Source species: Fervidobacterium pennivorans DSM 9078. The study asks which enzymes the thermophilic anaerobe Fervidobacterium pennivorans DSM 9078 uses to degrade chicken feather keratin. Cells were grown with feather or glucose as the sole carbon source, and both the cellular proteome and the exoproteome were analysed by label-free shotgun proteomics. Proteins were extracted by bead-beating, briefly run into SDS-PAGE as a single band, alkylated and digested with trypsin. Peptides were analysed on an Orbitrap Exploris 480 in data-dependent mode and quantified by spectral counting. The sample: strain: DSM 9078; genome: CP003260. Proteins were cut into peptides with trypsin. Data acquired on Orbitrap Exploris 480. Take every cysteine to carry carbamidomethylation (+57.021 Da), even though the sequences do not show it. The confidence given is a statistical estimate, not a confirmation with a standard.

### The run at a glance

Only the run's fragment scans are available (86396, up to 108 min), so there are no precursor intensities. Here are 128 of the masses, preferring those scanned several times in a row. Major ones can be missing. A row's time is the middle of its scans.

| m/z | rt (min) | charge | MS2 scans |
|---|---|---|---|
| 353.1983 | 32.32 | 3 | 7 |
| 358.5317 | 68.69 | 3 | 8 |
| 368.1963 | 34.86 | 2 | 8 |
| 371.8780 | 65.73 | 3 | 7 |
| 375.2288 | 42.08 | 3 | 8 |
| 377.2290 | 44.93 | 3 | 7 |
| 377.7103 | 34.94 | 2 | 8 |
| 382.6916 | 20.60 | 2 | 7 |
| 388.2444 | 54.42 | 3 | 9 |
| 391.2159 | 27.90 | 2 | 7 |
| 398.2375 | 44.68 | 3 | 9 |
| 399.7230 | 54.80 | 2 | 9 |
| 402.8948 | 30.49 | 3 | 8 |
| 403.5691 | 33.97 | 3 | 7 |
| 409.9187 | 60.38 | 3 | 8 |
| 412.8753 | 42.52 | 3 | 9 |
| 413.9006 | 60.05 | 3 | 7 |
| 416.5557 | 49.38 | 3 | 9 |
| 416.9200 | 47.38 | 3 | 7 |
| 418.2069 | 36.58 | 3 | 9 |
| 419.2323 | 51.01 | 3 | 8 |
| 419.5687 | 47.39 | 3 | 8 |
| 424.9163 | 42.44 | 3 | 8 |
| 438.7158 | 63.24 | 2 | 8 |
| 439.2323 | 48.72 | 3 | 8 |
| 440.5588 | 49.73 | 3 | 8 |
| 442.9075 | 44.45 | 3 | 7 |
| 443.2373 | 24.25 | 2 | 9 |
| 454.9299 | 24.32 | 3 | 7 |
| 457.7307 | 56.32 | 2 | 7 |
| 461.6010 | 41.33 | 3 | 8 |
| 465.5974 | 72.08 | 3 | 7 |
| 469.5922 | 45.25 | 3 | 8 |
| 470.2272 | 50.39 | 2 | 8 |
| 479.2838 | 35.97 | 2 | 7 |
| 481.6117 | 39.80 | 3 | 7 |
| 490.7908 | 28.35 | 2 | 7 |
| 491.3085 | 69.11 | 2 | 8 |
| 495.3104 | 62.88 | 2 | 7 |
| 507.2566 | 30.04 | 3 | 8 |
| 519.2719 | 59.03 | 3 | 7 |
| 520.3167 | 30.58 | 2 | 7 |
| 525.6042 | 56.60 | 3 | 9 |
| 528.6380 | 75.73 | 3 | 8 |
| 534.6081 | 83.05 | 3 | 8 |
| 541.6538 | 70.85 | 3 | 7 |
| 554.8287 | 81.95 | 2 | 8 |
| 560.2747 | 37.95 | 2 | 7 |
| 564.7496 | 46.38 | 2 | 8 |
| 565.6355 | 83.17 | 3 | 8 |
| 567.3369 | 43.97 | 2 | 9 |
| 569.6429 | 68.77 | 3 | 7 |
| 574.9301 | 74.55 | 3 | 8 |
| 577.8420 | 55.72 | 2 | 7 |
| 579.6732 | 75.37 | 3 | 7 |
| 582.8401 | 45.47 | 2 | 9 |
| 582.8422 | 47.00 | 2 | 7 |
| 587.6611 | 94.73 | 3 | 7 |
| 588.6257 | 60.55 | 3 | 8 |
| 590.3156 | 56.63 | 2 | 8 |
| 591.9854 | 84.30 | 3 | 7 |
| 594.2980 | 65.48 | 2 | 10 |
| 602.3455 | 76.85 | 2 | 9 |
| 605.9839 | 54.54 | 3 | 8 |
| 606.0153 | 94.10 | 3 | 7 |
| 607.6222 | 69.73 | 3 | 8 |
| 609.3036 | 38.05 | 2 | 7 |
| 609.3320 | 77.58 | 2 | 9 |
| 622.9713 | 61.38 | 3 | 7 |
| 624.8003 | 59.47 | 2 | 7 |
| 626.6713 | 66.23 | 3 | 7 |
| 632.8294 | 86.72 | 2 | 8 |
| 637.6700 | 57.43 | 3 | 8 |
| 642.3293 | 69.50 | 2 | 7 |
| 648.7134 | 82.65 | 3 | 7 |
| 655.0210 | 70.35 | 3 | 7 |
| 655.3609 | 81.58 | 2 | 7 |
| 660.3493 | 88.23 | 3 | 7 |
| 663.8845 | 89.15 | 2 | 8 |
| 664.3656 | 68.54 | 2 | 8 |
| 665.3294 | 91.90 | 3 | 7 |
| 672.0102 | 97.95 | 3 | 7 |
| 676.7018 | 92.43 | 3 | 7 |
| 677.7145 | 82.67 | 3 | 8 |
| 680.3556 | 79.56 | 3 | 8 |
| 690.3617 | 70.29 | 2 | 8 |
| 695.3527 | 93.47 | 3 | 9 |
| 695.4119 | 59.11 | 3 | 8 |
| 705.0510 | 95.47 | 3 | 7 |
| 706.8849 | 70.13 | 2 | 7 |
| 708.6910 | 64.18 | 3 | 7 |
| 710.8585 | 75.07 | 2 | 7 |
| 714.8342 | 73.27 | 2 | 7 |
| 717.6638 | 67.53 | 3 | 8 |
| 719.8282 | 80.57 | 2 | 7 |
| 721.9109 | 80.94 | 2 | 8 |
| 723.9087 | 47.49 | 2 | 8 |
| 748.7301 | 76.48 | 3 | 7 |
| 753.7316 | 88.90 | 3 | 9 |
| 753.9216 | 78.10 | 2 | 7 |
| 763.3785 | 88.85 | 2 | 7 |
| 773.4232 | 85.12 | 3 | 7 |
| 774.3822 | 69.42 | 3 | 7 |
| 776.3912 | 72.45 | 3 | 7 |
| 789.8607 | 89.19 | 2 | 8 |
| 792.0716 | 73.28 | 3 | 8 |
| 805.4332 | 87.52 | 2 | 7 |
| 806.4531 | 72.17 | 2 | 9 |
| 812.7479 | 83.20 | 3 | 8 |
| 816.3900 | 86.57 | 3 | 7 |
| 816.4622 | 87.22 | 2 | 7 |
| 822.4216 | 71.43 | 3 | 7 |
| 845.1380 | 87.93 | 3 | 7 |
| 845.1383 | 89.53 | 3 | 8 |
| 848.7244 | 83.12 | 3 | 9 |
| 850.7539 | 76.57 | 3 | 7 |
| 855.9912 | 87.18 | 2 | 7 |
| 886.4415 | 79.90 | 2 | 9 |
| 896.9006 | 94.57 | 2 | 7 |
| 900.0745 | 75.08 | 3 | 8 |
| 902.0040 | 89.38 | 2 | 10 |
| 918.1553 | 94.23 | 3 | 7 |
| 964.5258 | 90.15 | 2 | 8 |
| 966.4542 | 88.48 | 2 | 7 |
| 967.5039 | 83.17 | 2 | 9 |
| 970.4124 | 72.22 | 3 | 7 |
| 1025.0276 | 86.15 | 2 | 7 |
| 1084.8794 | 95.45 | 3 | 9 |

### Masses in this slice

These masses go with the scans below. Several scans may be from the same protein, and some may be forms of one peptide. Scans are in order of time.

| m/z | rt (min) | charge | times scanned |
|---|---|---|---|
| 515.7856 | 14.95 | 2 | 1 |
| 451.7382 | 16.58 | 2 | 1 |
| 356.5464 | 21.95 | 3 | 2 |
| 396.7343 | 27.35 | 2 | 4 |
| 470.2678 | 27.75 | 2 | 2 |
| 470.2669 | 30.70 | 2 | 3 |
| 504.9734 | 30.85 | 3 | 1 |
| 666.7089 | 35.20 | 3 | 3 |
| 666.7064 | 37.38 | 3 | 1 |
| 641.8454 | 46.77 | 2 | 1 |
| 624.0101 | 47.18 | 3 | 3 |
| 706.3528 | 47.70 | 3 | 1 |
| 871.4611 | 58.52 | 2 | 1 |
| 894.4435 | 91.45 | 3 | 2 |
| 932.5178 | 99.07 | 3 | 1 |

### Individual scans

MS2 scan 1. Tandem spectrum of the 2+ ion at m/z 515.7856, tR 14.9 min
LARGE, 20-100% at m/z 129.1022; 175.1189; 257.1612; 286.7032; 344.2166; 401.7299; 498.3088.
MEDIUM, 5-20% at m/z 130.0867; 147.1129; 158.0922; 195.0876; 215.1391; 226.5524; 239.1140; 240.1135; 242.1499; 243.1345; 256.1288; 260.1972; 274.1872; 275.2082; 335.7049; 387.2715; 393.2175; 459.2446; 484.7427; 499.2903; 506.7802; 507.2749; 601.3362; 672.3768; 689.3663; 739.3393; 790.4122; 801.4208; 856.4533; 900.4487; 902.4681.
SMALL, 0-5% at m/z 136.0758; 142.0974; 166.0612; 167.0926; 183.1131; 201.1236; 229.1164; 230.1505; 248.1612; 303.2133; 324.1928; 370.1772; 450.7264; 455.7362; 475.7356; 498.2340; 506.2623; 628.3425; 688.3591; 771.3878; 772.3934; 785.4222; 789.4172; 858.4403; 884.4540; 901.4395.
Fragment annotation: y1-NH3 158.0922 | y1 175.1189 | b2 230.1505 | internal GIA 242.1499 | b8++ 393.2175 | p-H2O++ 506.7802 | p-NH3++ 507.2749 | y6 601.3362 | y7 672.3768 | b8 785.4222 | y8 801.4208 | b9 856.4533 | y9-H2O 884.4540 | y9 902.4681
Proposed sequence: KTEAANGIAR
P(correct): 99%
Source protein: Amino acid/amide ABC transporter substrate-binding protein, HAAT family (Ferpe_1498, H9UDH4)

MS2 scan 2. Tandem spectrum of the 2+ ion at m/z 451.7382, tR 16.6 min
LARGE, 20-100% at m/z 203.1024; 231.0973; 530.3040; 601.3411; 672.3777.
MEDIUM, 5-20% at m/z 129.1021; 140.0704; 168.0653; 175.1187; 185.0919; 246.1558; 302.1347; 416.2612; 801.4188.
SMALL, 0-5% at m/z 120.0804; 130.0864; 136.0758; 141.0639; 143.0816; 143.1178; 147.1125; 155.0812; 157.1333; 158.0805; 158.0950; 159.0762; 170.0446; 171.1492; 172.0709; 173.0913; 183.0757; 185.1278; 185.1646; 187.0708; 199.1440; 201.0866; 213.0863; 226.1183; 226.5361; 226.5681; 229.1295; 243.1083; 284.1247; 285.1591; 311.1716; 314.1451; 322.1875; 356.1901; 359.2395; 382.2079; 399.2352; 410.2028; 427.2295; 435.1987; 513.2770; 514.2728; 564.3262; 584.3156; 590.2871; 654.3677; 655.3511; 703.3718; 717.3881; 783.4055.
Compared with scan 1, the neutral mass is about 128.09 Da lighter. Shared peaks include scan 1's y1, y6, y7 and y8.
Fragment annotation: internal AA 143.0816 | internal IA-CO 157.1333 | internal NG 172.0709 | internal EA-CO 173.0913 | y1 175.1187 | internal EA-H2O 183.0757 | internal IA 185.1278 | internal EA 201.0866 | a2 203.1024 | b2-H2O 213.0863 | y2-NH3 229.1295 | b2 231.0973 | internal ANG 243.1083 | y2 246.1558 | b3-H2O 284.1247 | b3 302.1347 | internal AANG 314.1451 | internal ANGI 356.1901 | y3 359.2395 | y4-NH3 399.2352 | y4 416.2612 | y5-NH3 513.2770 | y5 530.3040 | y6-NH3 584.3156 | y6 601.3411 | y7-NH3 655.3511 | y7 672.3777 | y8-H2O 783.4055 | y8 801.4188
Proposed sequence: TEAANGIAR
P(correct): 99%
Source protein: Amino acid/amide ABC transporter substrate-binding protein, HAAT family (Ferpe_1498, H9UDH4)

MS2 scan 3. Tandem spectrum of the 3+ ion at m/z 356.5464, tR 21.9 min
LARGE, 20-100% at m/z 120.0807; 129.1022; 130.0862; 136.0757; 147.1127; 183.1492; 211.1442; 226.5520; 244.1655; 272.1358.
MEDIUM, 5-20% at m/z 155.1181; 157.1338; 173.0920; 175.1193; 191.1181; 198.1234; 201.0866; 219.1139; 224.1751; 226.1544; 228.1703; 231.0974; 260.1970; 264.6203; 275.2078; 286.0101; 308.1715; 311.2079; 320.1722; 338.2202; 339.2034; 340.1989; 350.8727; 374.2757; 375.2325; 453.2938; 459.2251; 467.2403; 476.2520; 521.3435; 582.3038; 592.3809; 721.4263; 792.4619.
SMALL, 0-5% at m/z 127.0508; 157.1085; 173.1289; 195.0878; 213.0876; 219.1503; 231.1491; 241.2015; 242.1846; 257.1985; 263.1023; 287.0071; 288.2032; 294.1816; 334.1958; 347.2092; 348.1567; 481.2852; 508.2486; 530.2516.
Fragment annotation: immonium F 120.0807 | y1-H2O 129.1022 | y1-NH3 130.0862 | y1 147.1127 | y2-H2O 257.1985 | y2 275.2078 | b3 347.2092 | internal FAE 348.1567 | p-NH3+++ 350.8727 | y3 374.2757 | b4-NH3 459.2251 | b4 476.2520 | y4 521.3435 | y5 592.3809 | y6 721.4263 | y7 792.4619
Proposed sequence: KFAEAFVKK
P(correct): 99%
Source protein: Amino acid/amide ABC transporter substrate-binding protein, HAAT family (Ferpe_1498, H9UDH4)

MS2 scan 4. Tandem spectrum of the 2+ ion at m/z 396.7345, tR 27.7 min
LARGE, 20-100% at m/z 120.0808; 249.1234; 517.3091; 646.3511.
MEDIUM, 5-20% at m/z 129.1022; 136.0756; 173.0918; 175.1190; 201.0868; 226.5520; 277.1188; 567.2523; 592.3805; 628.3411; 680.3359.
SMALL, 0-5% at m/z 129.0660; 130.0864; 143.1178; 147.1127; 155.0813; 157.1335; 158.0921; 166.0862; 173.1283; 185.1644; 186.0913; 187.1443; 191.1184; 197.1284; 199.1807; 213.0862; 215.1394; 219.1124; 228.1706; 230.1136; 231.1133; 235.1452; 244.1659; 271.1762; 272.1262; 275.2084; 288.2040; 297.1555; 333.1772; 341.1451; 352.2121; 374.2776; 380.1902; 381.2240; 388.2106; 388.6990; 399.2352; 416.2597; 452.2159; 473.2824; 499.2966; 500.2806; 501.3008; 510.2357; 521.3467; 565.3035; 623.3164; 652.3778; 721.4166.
Compared with scan 3, the neutral mass is about 275.16 Da lighter. The peaks in common include that scan's y1, y2, y3, y4, y5 and y6. Shifted by that mass: scan 3's b4 to 201.0868 (b2 here).
Fragment annotation: immonium F 120.0808 | y1-H2O 129.1022 | y1-NH3 130.0864 | y1 147.1127 | a2 173.0918 | internal AF-CO 191.1184 | b2 201.0868 | internal AF 219.1124 | internal VK 228.1706 | b3 272.1262 | y2 275.2084 | y6-H2O++ 352.2121 | y3 374.2776 | y4 521.3467 | y5 592.3805 | b6-H2O 628.3411 | b6 646.3511 | y6 721.4166
Proposed sequence: AEAFVKK
P(correct): 98%
Source protein: Amino acid/amide ABC transporter substrate-binding protein, HAAT family (Ferpe_1498, H9UDH4)

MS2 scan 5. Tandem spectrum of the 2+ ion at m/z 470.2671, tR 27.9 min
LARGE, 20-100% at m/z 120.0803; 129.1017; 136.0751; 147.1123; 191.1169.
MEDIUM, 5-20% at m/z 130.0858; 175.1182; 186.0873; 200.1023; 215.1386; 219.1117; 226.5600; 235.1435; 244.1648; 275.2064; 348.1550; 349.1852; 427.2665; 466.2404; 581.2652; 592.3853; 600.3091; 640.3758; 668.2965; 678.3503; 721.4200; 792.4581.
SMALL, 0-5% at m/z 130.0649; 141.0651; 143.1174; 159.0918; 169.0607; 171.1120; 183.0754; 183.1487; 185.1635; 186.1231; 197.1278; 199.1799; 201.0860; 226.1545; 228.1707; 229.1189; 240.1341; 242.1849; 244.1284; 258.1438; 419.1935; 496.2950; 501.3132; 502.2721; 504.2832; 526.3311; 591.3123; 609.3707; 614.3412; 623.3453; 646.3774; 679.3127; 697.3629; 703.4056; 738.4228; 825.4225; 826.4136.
Relative to scan 3, this peptide measures about 128.10 Da lighter. Shared peaks include scan 3's y1, y2, y5, y6 and y7. Shifted by that mass: that scan's b3 to 219.1117 (b2 here), b4 to 348.1550 (b3 here).
Fragment annotation: immonium F 120.0803 | y1-H2O 129.1017 | y1-NH3 130.0858 | y1 147.1123 | a2 191.1169 | b2 219.1117 | y2 275.2064 | b3 348.1550 | b4 419.1935 | y5 592.3853 | y6-H2O 703.4056 | y6 721.4200 | y7 792.4581
Proposed sequence: FAEAFVKK
P(correct): 99%
Source protein: Amino acid/amide ABC transporter substrate-binding protein, HAAT family (Ferpe_1498, H9UDH4)
Apparently also in the isolation window: KGQIVNVSDGYAR, 3+, precursor 469.58. Ions: y1 175.1182 | b2 186.1231 | b4 427.2665 | y4 466.2404 | b5 526.3311 | y5 581.2652 | b6 640.3758 | y6 668.2965

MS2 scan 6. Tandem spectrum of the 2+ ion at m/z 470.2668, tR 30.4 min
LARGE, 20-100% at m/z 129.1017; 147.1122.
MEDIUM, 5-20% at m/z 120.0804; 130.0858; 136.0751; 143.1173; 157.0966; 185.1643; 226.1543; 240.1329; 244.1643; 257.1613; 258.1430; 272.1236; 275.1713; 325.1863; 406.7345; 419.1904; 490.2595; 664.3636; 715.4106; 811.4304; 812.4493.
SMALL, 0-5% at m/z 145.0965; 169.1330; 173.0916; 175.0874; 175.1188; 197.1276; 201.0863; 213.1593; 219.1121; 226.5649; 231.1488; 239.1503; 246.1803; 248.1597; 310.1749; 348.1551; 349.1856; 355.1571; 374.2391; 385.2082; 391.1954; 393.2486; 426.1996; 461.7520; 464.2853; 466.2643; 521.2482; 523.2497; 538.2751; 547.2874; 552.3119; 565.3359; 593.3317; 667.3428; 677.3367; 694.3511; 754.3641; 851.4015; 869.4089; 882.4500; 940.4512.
Relative to scan 3, the neutral mass is about 128.10 Da lighter. The peaks in common include scan 3's y1. Moved by the same mass: that scan's y3 to 246.1803 (y2 here), y4 to 393.2486 (y3 here), y5 to 464.2853 (y4 here), y6 to 593.3317 (y5 here), y7 to 664.3636 (y6 here).
Fragment annotation: immonium F 120.0804 | y1-H2O 129.1017 | y1-NH3 130.0858 | y1 147.1122 | y2 246.1803 | internal AEA 272.1236 | internal FAE 348.1551 | y3 393.2486 | internal FAEA 419.1904 | p-NH3++ 461.7520 | y4 464.2853 | b5 547.2874 | y5 593.3317 | y6 664.3636 | b6 694.3511 | y7 811.4304
Proposed sequence: KFAEAFVK
P(correct): 99%
Source protein: Amino acid/amide ABC transporter substrate-binding protein, HAAT family (Ferpe_1498, H9UDH4)

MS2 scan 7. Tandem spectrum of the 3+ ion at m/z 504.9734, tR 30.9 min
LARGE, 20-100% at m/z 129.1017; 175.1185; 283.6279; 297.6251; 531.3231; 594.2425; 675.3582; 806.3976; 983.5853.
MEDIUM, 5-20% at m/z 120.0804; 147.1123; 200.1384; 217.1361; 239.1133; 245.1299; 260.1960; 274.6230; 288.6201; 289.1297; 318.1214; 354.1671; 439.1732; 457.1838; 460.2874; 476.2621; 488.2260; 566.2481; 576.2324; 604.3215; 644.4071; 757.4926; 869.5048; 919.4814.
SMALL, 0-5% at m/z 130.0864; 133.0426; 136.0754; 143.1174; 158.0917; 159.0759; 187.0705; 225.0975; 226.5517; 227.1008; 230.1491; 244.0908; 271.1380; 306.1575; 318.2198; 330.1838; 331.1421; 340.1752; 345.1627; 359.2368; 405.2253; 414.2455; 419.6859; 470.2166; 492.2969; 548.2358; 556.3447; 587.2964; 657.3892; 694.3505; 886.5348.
Fragment annotation: y1-NH3 158.0917 | y1 175.1185 | b2 200.1384 | y3 359.2368 | y4 460.2874 | y9++ 492.2969 | y5 531.3231 | y10++ 556.3447 | y6 644.4071 | y12++ 657.3892 | y7 757.4926 | b8 869.5048 | y8 886.5348 | y9 983.5853
Proposed sequence: AKTTKPELIATAIR
P(correct): 99%
Source protein: Amino acid/amide ABC transporter substrate-binding protein, HAAT family (Ferpe_1498, H9UDH4)
Apparently also in the isolation window: HTMSHIMAQAVMR, 3+, precursor 504.91. Ions: b2 239.1133 | y2 306.1575 | y3 405.2253 | b4 457.1838 | y4 476.2621 | b5 594.2425 | y5 604.3215 | y6 675.3582 | y7 806.3976 | y8 919.4814

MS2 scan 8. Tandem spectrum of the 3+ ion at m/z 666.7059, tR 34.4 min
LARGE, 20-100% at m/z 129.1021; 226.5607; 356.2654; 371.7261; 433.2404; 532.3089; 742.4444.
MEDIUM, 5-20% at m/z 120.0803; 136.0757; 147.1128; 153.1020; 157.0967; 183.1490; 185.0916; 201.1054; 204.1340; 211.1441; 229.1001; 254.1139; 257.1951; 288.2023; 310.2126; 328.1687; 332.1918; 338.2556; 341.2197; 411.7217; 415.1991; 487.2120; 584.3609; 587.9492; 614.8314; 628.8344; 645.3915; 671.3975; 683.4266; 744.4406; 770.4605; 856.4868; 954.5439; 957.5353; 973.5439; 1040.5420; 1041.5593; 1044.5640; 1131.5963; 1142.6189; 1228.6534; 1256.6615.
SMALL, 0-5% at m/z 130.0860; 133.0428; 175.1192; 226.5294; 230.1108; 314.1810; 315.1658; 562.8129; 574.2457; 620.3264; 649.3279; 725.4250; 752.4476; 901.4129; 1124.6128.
Fragment annotation: b2++ 129.1021 | y1-NH3 130.0860 | y1 147.1128 | internal SP-CO 157.0967 | internal PL-CO 183.1490 | internal SP 185.0916 | internal PM-CO 201.1054 | y2 204.1340 | internal PL 211.1441 | internal PM 229.1001 | b2 257.1951 | internal PLV 310.2126 | y3-H2O 314.1810 | y3-NH3 315.1658 | internal VPM 328.1687 | y3 332.1918 | b3-H2O 338.2556 | b3 356.2654 | y7++ 371.7261 | internal PMVS 415.1991 | y4 433.2404 | internal PSSTN 487.2120 | y5 532.3089 | b11-H2O++ 562.8129 | b5 584.3609 | y12++ 614.8314 | b12-NH3++ 620.3264 | b12++ 628.8344 | y6 645.3915 | b6 683.4266 | y7-NH3 725.4250 | y7 742.4444 | b7-H2O 752.4476 | b7 770.4605 | y8 856.4868 | b9 954.5439 | y9 957.5353 | y10 1044.5640 | b11-H2O 1124.6128 | y11 1131.5963 | b11 1142.6189 | y12 1228.6534 | b12 1256.6615
Proposed sequence: KKVPMVSPSSTNPLVTQGK
P(correct): 99%
Source protein: Amino acid/amide ABC transporter substrate-binding protein, HAAT family (Ferpe_1498, H9UDH4)

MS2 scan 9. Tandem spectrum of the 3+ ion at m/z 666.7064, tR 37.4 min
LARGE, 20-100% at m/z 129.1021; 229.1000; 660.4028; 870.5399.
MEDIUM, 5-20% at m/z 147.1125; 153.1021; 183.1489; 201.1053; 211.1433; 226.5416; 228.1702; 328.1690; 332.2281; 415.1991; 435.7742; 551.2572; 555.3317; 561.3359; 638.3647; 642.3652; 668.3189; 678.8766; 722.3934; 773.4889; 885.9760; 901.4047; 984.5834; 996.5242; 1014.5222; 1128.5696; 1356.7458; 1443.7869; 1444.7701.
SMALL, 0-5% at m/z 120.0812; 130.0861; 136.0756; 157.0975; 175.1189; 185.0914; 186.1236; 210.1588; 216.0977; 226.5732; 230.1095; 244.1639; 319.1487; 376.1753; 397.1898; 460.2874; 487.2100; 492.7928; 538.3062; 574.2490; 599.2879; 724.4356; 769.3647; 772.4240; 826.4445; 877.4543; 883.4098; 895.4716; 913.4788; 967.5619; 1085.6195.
Fragment annotation: y1-H2O 129.1021 | y1-NH3 130.0861 | y1 147.1125 | internal SP-CO 157.0975 | internal SP 185.0914 | internal GK 186.1236 | internal PM-CO 201.1053 | b2-H2O 210.1588 | b2-NH3 211.1433 | internal TN 216.0977 | b2 228.1702 | internal PM 229.1000 | internal VPM 328.1690 | y3 332.2281 | internal PMVS 415.1991 | y8++ 435.7742 | y4 460.2874 | y9++ 492.7928 | b5-NH3 538.3062 | b5 555.3317 | y5 561.3359 | internal PMVSPS 599.2879 | b6 642.3652 | y6 660.4028 | y13++ 678.8766 | y14++ 722.3934 | y7 773.4889 | b8 826.4445 | y8 870.5399 | y17-NH3++ 877.4543 | y17++ 885.9760 | b9-H2O 895.4716 | b9 913.4788 | y9-NH3 967.5619 | y9 984.5834 | b10-H2O 996.5242 | b10 1014.5222 | y10 1085.6195 | b11 1128.5696 | y13 1356.7458 | y14 1443.7869
Proposed sequence: KVPMVSPSSTNPLVTQGKK
P(correct): 99%
Source protein: Amino acid/amide ABC transporter substrate-binding protein, HAAT family (Ferpe_1498, H9UDH4)

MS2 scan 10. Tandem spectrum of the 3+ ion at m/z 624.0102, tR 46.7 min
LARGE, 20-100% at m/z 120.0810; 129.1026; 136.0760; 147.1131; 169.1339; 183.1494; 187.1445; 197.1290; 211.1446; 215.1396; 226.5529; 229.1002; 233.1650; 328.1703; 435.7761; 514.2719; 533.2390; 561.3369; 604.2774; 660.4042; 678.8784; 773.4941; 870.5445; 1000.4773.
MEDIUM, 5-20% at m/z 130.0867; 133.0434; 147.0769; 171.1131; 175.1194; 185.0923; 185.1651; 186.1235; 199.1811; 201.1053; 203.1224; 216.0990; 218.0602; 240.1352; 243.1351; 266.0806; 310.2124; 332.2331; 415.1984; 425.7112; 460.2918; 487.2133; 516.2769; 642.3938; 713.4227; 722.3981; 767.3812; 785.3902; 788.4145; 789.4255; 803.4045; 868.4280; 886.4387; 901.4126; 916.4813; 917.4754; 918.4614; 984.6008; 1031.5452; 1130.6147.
Compared with scan 9, this peptide measures about 128.09 Da lighter. The peaks in common include that scan's y5, y6, y7, y8, y8++, y9, y13++ and y14++. Moved by the same mass: scan 9's b6 to 514.2719 (b5 here), b9 to 785.3902 (b8 here), b10 to 886.4387 (b9 here), b11 to 1000.4773 (b10 here).
Fragment annotation: y1-H2O 129.1026 | y1-NH3 130.0867 | y1 147.1131 | a2 169.1339 | internal PL-CO 183.1494 | internal SP 185.0923 | internal GK 186.1235 | b2 197.1290 | internal PM-CO 201.1053 | internal PL 211.1446 | internal TN 216.0990 | internal PM 229.1002 | internal PLV 310.2124 | b3 328.1703 | y3 332.2331 | y8++ 435.7761 | y4 460.2918 | internal PSSTN 487.2133 | b5 514.2719 | y5 561.3369 | y6-H2O 642.3938 | y6 660.4042 | y13++ 678.8784 | y14++ 722.3981 | b8-H2O 767.3812 | y7 773.4941 | b8 785.3902 | b9-H2O 868.4280 | y8 870.5445 | b9 886.4387 | y9 984.6008 | b10 1000.4773
Proposed sequence: VPMVSPSSTNPLVTQGKK
P(correct): 98%
Source protein: Amino acid/amide ABC transporter substrate-binding protein, HAAT family (Ferpe_1498, H9UDH4)

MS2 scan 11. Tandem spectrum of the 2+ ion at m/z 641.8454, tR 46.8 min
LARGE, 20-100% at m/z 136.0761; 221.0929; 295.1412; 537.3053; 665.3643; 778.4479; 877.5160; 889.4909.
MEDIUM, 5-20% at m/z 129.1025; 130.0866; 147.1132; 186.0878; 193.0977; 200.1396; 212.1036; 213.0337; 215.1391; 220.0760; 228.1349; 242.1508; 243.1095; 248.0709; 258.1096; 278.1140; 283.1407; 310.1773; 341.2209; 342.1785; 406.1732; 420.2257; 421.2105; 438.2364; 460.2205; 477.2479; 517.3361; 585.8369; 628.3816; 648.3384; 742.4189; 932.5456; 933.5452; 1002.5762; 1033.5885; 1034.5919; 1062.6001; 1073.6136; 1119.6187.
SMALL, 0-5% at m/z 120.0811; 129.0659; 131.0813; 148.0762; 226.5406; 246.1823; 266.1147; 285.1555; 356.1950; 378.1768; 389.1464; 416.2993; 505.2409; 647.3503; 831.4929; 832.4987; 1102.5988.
Fragment annotation: y1-H2O 129.1025 | y1-NH3 130.0866 | immonium Y 136.0761 | y1 147.1132 | internal GQ 186.0878 | a2 193.0977 | internal QV-CO 200.1396 | b2 221.0929 | internal QV 228.1349 | internal LQ 242.1508 | internal GGQ 243.1095 | b3 278.1140 | internal GQV 285.1555 | y2 310.1773 | internal QVL 341.2209 | internal GGQV 342.1785 | internal QVQ 356.1950 | a4 378.1768 | b4-NH3 389.1464 | b4 406.1732 | y3-H2O 420.2257 | y3-NH3 421.2105 | y3 438.2364 | a5 477.2479 | b5 505.2409 | y4 537.3053 | y5-NH3 648.3384 | y5 665.3643 | y6 778.4479 | y7 877.5160 | y9 1062.6001 | y10-NH3 1102.5988 | y10 1119.6187
Proposed sequence: YGGQVLQVQYK
P(correct): 99%
Source protein: Amino acid/amide ABC transporter substrate-binding protein, HAAT family (Ferpe_1498, H9UDH4)

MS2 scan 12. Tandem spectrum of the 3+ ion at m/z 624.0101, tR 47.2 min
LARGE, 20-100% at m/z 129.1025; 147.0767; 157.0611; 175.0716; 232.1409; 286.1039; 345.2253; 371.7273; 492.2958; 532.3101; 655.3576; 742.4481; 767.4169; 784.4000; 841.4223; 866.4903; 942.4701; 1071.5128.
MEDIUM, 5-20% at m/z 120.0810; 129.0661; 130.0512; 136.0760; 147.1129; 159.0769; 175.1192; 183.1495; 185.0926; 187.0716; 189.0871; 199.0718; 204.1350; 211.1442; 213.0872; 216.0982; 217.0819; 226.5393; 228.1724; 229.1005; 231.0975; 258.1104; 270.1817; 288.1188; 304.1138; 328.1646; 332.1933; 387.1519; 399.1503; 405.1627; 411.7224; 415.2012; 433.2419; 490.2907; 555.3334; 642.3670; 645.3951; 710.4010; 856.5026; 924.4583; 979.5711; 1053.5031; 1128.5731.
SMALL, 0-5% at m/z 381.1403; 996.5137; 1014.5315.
Relative to scan 8, this peptide measures about 128.09 Da lighter. Shared peaks include that scan's y1, y2, y3, y4, y5, y6, y7 and y7++. Shifted by that mass: scan 8's b3 to 228.1724 (b2 here), b6 to 555.3334 (b5 here), b7 to 642.3670 (b6 here), b11 to 1014.5315 (b10 here), b12 to 1128.5731 (b11 here).
Fragment annotation: y1-H2O 129.1025 | y1 147.1129 | y2 204.1350 | b2-NH3 211.1442 | b2 228.1724 | y3 332.1933 | y7++ 371.7273 | y4 433.2419 | y5 532.3101 | b5 555.3334 | b6 642.3670 | y6 645.3951 | y7 742.4481 | b10-H2O 996.5137 | b10 1014.5315 | b11 1128.5731
Proposed sequence: KVPMVSPSSTNPLVTQGK
P(correct): 99%
Source protein: Amino acid/amide ABC transporter substrate-binding protein, HAAT family (Ferpe_1498, H9UDH4)
Apparently also in the isolation window: SSETGEYFIGR, 2+, precursor 623.29. Ions: b2 175.0716 | y1 175.1192 | y2 232.1409 | b3 304.1138 | y3 345.2253 | b4 405.1627 | y4 492.2958 | y5 655.3576 | y6 784.4000 | y7 841.4223 | y8 942.4701 | y9 1071.5128

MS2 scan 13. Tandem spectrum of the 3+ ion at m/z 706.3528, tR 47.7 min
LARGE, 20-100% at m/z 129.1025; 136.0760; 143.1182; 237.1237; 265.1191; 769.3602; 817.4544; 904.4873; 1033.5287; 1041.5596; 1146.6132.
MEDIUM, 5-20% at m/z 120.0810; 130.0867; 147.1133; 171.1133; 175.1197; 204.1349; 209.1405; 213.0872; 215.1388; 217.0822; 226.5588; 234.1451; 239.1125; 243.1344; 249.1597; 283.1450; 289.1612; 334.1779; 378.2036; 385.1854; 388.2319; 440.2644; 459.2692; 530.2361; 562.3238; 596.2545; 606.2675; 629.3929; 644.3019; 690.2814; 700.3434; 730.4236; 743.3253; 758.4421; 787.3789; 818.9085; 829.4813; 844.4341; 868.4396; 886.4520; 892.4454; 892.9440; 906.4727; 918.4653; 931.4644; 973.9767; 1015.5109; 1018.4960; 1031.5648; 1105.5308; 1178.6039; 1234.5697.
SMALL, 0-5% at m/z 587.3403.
Fragment annotation: immonium F 120.0810 | y1-H2O 129.1025 | y1-NH3 130.0867 | immonium Y 136.0760 | a2 143.1182 | y1 147.1133 | b2 171.1133 | y2 234.1451 | b3 334.1779 | y5 562.3238 | y7 758.4421 | b14-H2O++ 769.3602 | y15++ 818.9085 | y8 829.4813 | y16++ 892.4454 | y16++ iso1 892.9440 | y17++ 973.9767 | y10 1041.5596
Proposed sequence: GIYFSAHYHPDAPVTQVSK
P(correct): 99%
Source protein: Amino acid/amide ABC transporter substrate-binding protein, HAAT family (Ferpe_1498, H9UDH4)

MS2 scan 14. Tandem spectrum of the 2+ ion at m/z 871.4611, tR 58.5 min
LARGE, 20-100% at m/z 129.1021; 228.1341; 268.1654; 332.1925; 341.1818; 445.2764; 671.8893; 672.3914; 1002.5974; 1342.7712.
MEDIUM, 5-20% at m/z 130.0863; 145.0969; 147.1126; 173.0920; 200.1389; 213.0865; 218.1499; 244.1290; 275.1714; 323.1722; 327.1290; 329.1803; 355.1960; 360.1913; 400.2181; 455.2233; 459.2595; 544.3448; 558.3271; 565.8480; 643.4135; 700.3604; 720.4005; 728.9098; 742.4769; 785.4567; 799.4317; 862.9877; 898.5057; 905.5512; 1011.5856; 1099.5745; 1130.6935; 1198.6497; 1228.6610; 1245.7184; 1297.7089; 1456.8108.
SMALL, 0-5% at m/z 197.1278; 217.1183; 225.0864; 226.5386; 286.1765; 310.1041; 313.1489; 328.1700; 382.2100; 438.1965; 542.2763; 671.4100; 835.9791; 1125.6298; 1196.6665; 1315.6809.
Compared with scan 10, the neutral mass is about 128.10 Da lighter. The peaks in common include that scan's b2, b3 and y1. Shifted by that mass: scan 10's y4 to 332.1925 (y3 here).
Fragment annotation: y1-H2O 129.1021 | y1-NH3 130.0863 | y1 147.1126 | b2 197.1278 | b3 328.1700 | y3 332.1925 | y12 1228.6610 | y13 1315.6809
Proposed sequence: VPMVSPSSTNPLVTQGK
P(correct): 90%
Source protein: Amino acid/amide ABC transporter substrate-binding protein, HAAT family (Ferpe_1498, H9UDH4)

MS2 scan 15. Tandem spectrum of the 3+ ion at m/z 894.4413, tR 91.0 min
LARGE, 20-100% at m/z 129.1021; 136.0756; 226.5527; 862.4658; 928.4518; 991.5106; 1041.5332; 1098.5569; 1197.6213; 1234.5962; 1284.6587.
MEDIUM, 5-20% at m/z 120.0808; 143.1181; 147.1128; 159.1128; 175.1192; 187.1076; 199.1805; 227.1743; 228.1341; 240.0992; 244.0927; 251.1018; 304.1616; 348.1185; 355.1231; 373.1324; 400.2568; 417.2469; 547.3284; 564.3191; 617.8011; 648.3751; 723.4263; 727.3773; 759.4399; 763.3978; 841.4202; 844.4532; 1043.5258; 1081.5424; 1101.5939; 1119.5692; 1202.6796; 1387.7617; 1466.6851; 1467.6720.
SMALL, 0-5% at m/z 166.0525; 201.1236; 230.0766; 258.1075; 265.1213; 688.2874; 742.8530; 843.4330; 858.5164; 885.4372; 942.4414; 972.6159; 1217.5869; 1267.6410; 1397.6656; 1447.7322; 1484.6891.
Fragment annotation: immonium F 120.0808 | immonium Y 136.0756 | internal SV-CO 159.1128 | y1 175.1192 | internal SV 187.1076 | internal TV 201.1236 | internal EQ-H2O 240.0992 | internal QD 244.0927 | internal YS 251.1018 | internal EQ 258.1075 | y2 304.1616 | b4 400.2568 | y3 417.2469 | b5 547.3284 | y4 564.3191 | b11++ 617.8011 | b6 648.3751 | y5 727.3773 | b13++ 742.8530 | b7 763.3978 | y6 841.4202 | b8-H2O 844.4532 | b8 862.4658 | y7 928.4518 | b9 991.5106 | y8 1041.5332 | y9-NH3 1081.5424 | y9 1098.5569 | b10 1119.5692 | y10 1197.6213 | b11 1234.5962 | y11-NH3 1267.6410 | y11 1284.6587 | b12 1397.6656 | y12 1447.7322 | b13-H2O 1466.6851 | b13-NH3 1467.6720 | b13 1484.6891
Proposed sequence: KATVFTDVEQDYSVGLSNYFIER
P(correct): 99%
Source protein: Amino acid/amide ABC transporter substrate-binding protein, HAAT family (Ferpe_1498, H9UDH4)

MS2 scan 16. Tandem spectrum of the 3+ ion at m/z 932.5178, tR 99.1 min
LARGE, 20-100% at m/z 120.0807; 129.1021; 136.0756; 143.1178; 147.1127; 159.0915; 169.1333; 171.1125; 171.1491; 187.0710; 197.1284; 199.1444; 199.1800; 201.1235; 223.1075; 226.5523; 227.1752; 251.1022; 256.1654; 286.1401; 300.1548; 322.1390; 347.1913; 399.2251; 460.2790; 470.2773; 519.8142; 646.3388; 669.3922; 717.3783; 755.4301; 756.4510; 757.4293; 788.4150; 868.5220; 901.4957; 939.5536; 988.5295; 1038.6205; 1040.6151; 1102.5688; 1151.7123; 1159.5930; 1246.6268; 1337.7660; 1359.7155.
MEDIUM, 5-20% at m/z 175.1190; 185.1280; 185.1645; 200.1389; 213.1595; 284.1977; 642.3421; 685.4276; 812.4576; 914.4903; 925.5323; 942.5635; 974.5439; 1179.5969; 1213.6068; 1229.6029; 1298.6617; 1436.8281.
Fragment annotation: y1-H2O 129.1021 | internal AV-CO 143.1178 | y1 147.1127 | internal AV 171.1125 | internal IA 185.1280 | internal VI-CO 185.1645 | internal EG 187.0710 | a2 199.1800 | internal IS 201.1235 | internal VI 213.1595 | b2 227.1752 | internal IAA 256.1654 | internal VIA 284.1977 | internal EGV 286.1401 | internal IGE 300.1548 | y3 347.1913 | internal EGVI 399.2251 | y4 460.2790 | b9++ 470.2773 | b10++ 519.8142 | y6 646.3388 | b13++ 669.3922 | y7 717.3783 | b7 755.4301 | y8 788.4150 | b8 868.5220 | y9 901.4957 | b9 939.5536 | y10 988.5295 | b10 1038.6205 | y11 1102.5688 | b11 1151.7123 | y12 1159.5930 | y13-NH3 1229.6029 | y13 1246.6268 | b13 1337.7660 | y14 1359.7155 | b14 1436.8281
Proposed sequence: LIDKEGVIAVIGEVISGNSIAAGEIAEK
P(correct): 99%
Source protein: Amino acid/amide ABC transporter substrate-binding protein, HAAT family (Ferpe_1498, H9UDH4)

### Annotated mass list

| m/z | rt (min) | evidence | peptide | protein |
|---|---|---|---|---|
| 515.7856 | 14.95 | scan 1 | KTEAANGIAR | Amino acid/amide ABC transporter substrate-binding protein, HAAT family (H9UDH4) |
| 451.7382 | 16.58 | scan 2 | TEAANGIAR | Amino acid/amide ABC transporter substrate-binding protein, HAAT family (H9UDH4) |
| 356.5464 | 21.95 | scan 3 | KFAEAFVKK | Amino acid/amide ABC transporter substrate-binding protein, HAAT family (H9UDH4) |
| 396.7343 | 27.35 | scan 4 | AEAFVKK | Amino acid/amide ABC transporter substrate-binding protein, HAAT family (H9UDH4) |
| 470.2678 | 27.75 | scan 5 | FAEAFVKK | Amino acid/amide ABC transporter substrate-binding protein, HAAT family (H9UDH4) |
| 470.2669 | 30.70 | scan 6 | KFAEAFVK | Amino acid/amide ABC transporter substrate-binding protein, HAAT family (H9UDH4) |
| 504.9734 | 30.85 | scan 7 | AKTTKPELIATAIR | Amino acid/amide ABC transporter substrate-binding protein, HAAT family (H9UDH4) |
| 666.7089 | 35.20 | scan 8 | KKVPMVSPSSTNPLVTQGK | Amino acid/amide ABC transporter substrate-binding protein, HAAT family (H9UDH4) |
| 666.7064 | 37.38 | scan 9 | KVPMVSPSSTNPLVTQGKK | Amino acid/amide ABC transporter substrate-binding protein, HAAT family (H9UDH4) |
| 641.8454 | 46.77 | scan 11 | YGGQVLQVQYK | Amino acid/amide ABC transporter substrate-binding protein, HAAT family (H9UDH4) |
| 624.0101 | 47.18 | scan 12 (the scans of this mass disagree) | KVPMVSPSSTNPLVTQGK | Amino acid/amide ABC transporter substrate-binding protein, HAAT family (H9UDH4) |
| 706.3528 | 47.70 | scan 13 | GIYFSAHYHPDAPVTQVSK | Amino acid/amide ABC transporter substrate-binding protein, HAAT family (H9UDH4) |
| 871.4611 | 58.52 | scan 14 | VPMVSPSSTNPLVTQGK | Amino acid/amide ABC transporter substrate-binding protein, HAAT family (H9UDH4) |
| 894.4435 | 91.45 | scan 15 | KATVFTDVEQDYSVGLSNYFIER | Amino acid/amide ABC transporter substrate-binding protein, HAAT family (H9UDH4) |
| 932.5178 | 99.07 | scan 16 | LIDKEGVIAVIGEVISGNSIAAGEIAEK | Amino acid/amide ABC transporter substrate-binding protein, HAAT family (H9UDH4) |

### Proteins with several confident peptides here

- Scans 1, 2, 3, 4, 5, 6, 7, 8, 9, 10, 11, 12, 13, 14, 15 and 16: 16 peptides of Amino acid/amide ABC transporter substrate-binding protein, HAAT family (Ferpe_1498, H9UDH4). These scans cover residues 72-129, 157-179, 183-193, 260-287 and 313-326 of its 373 residues.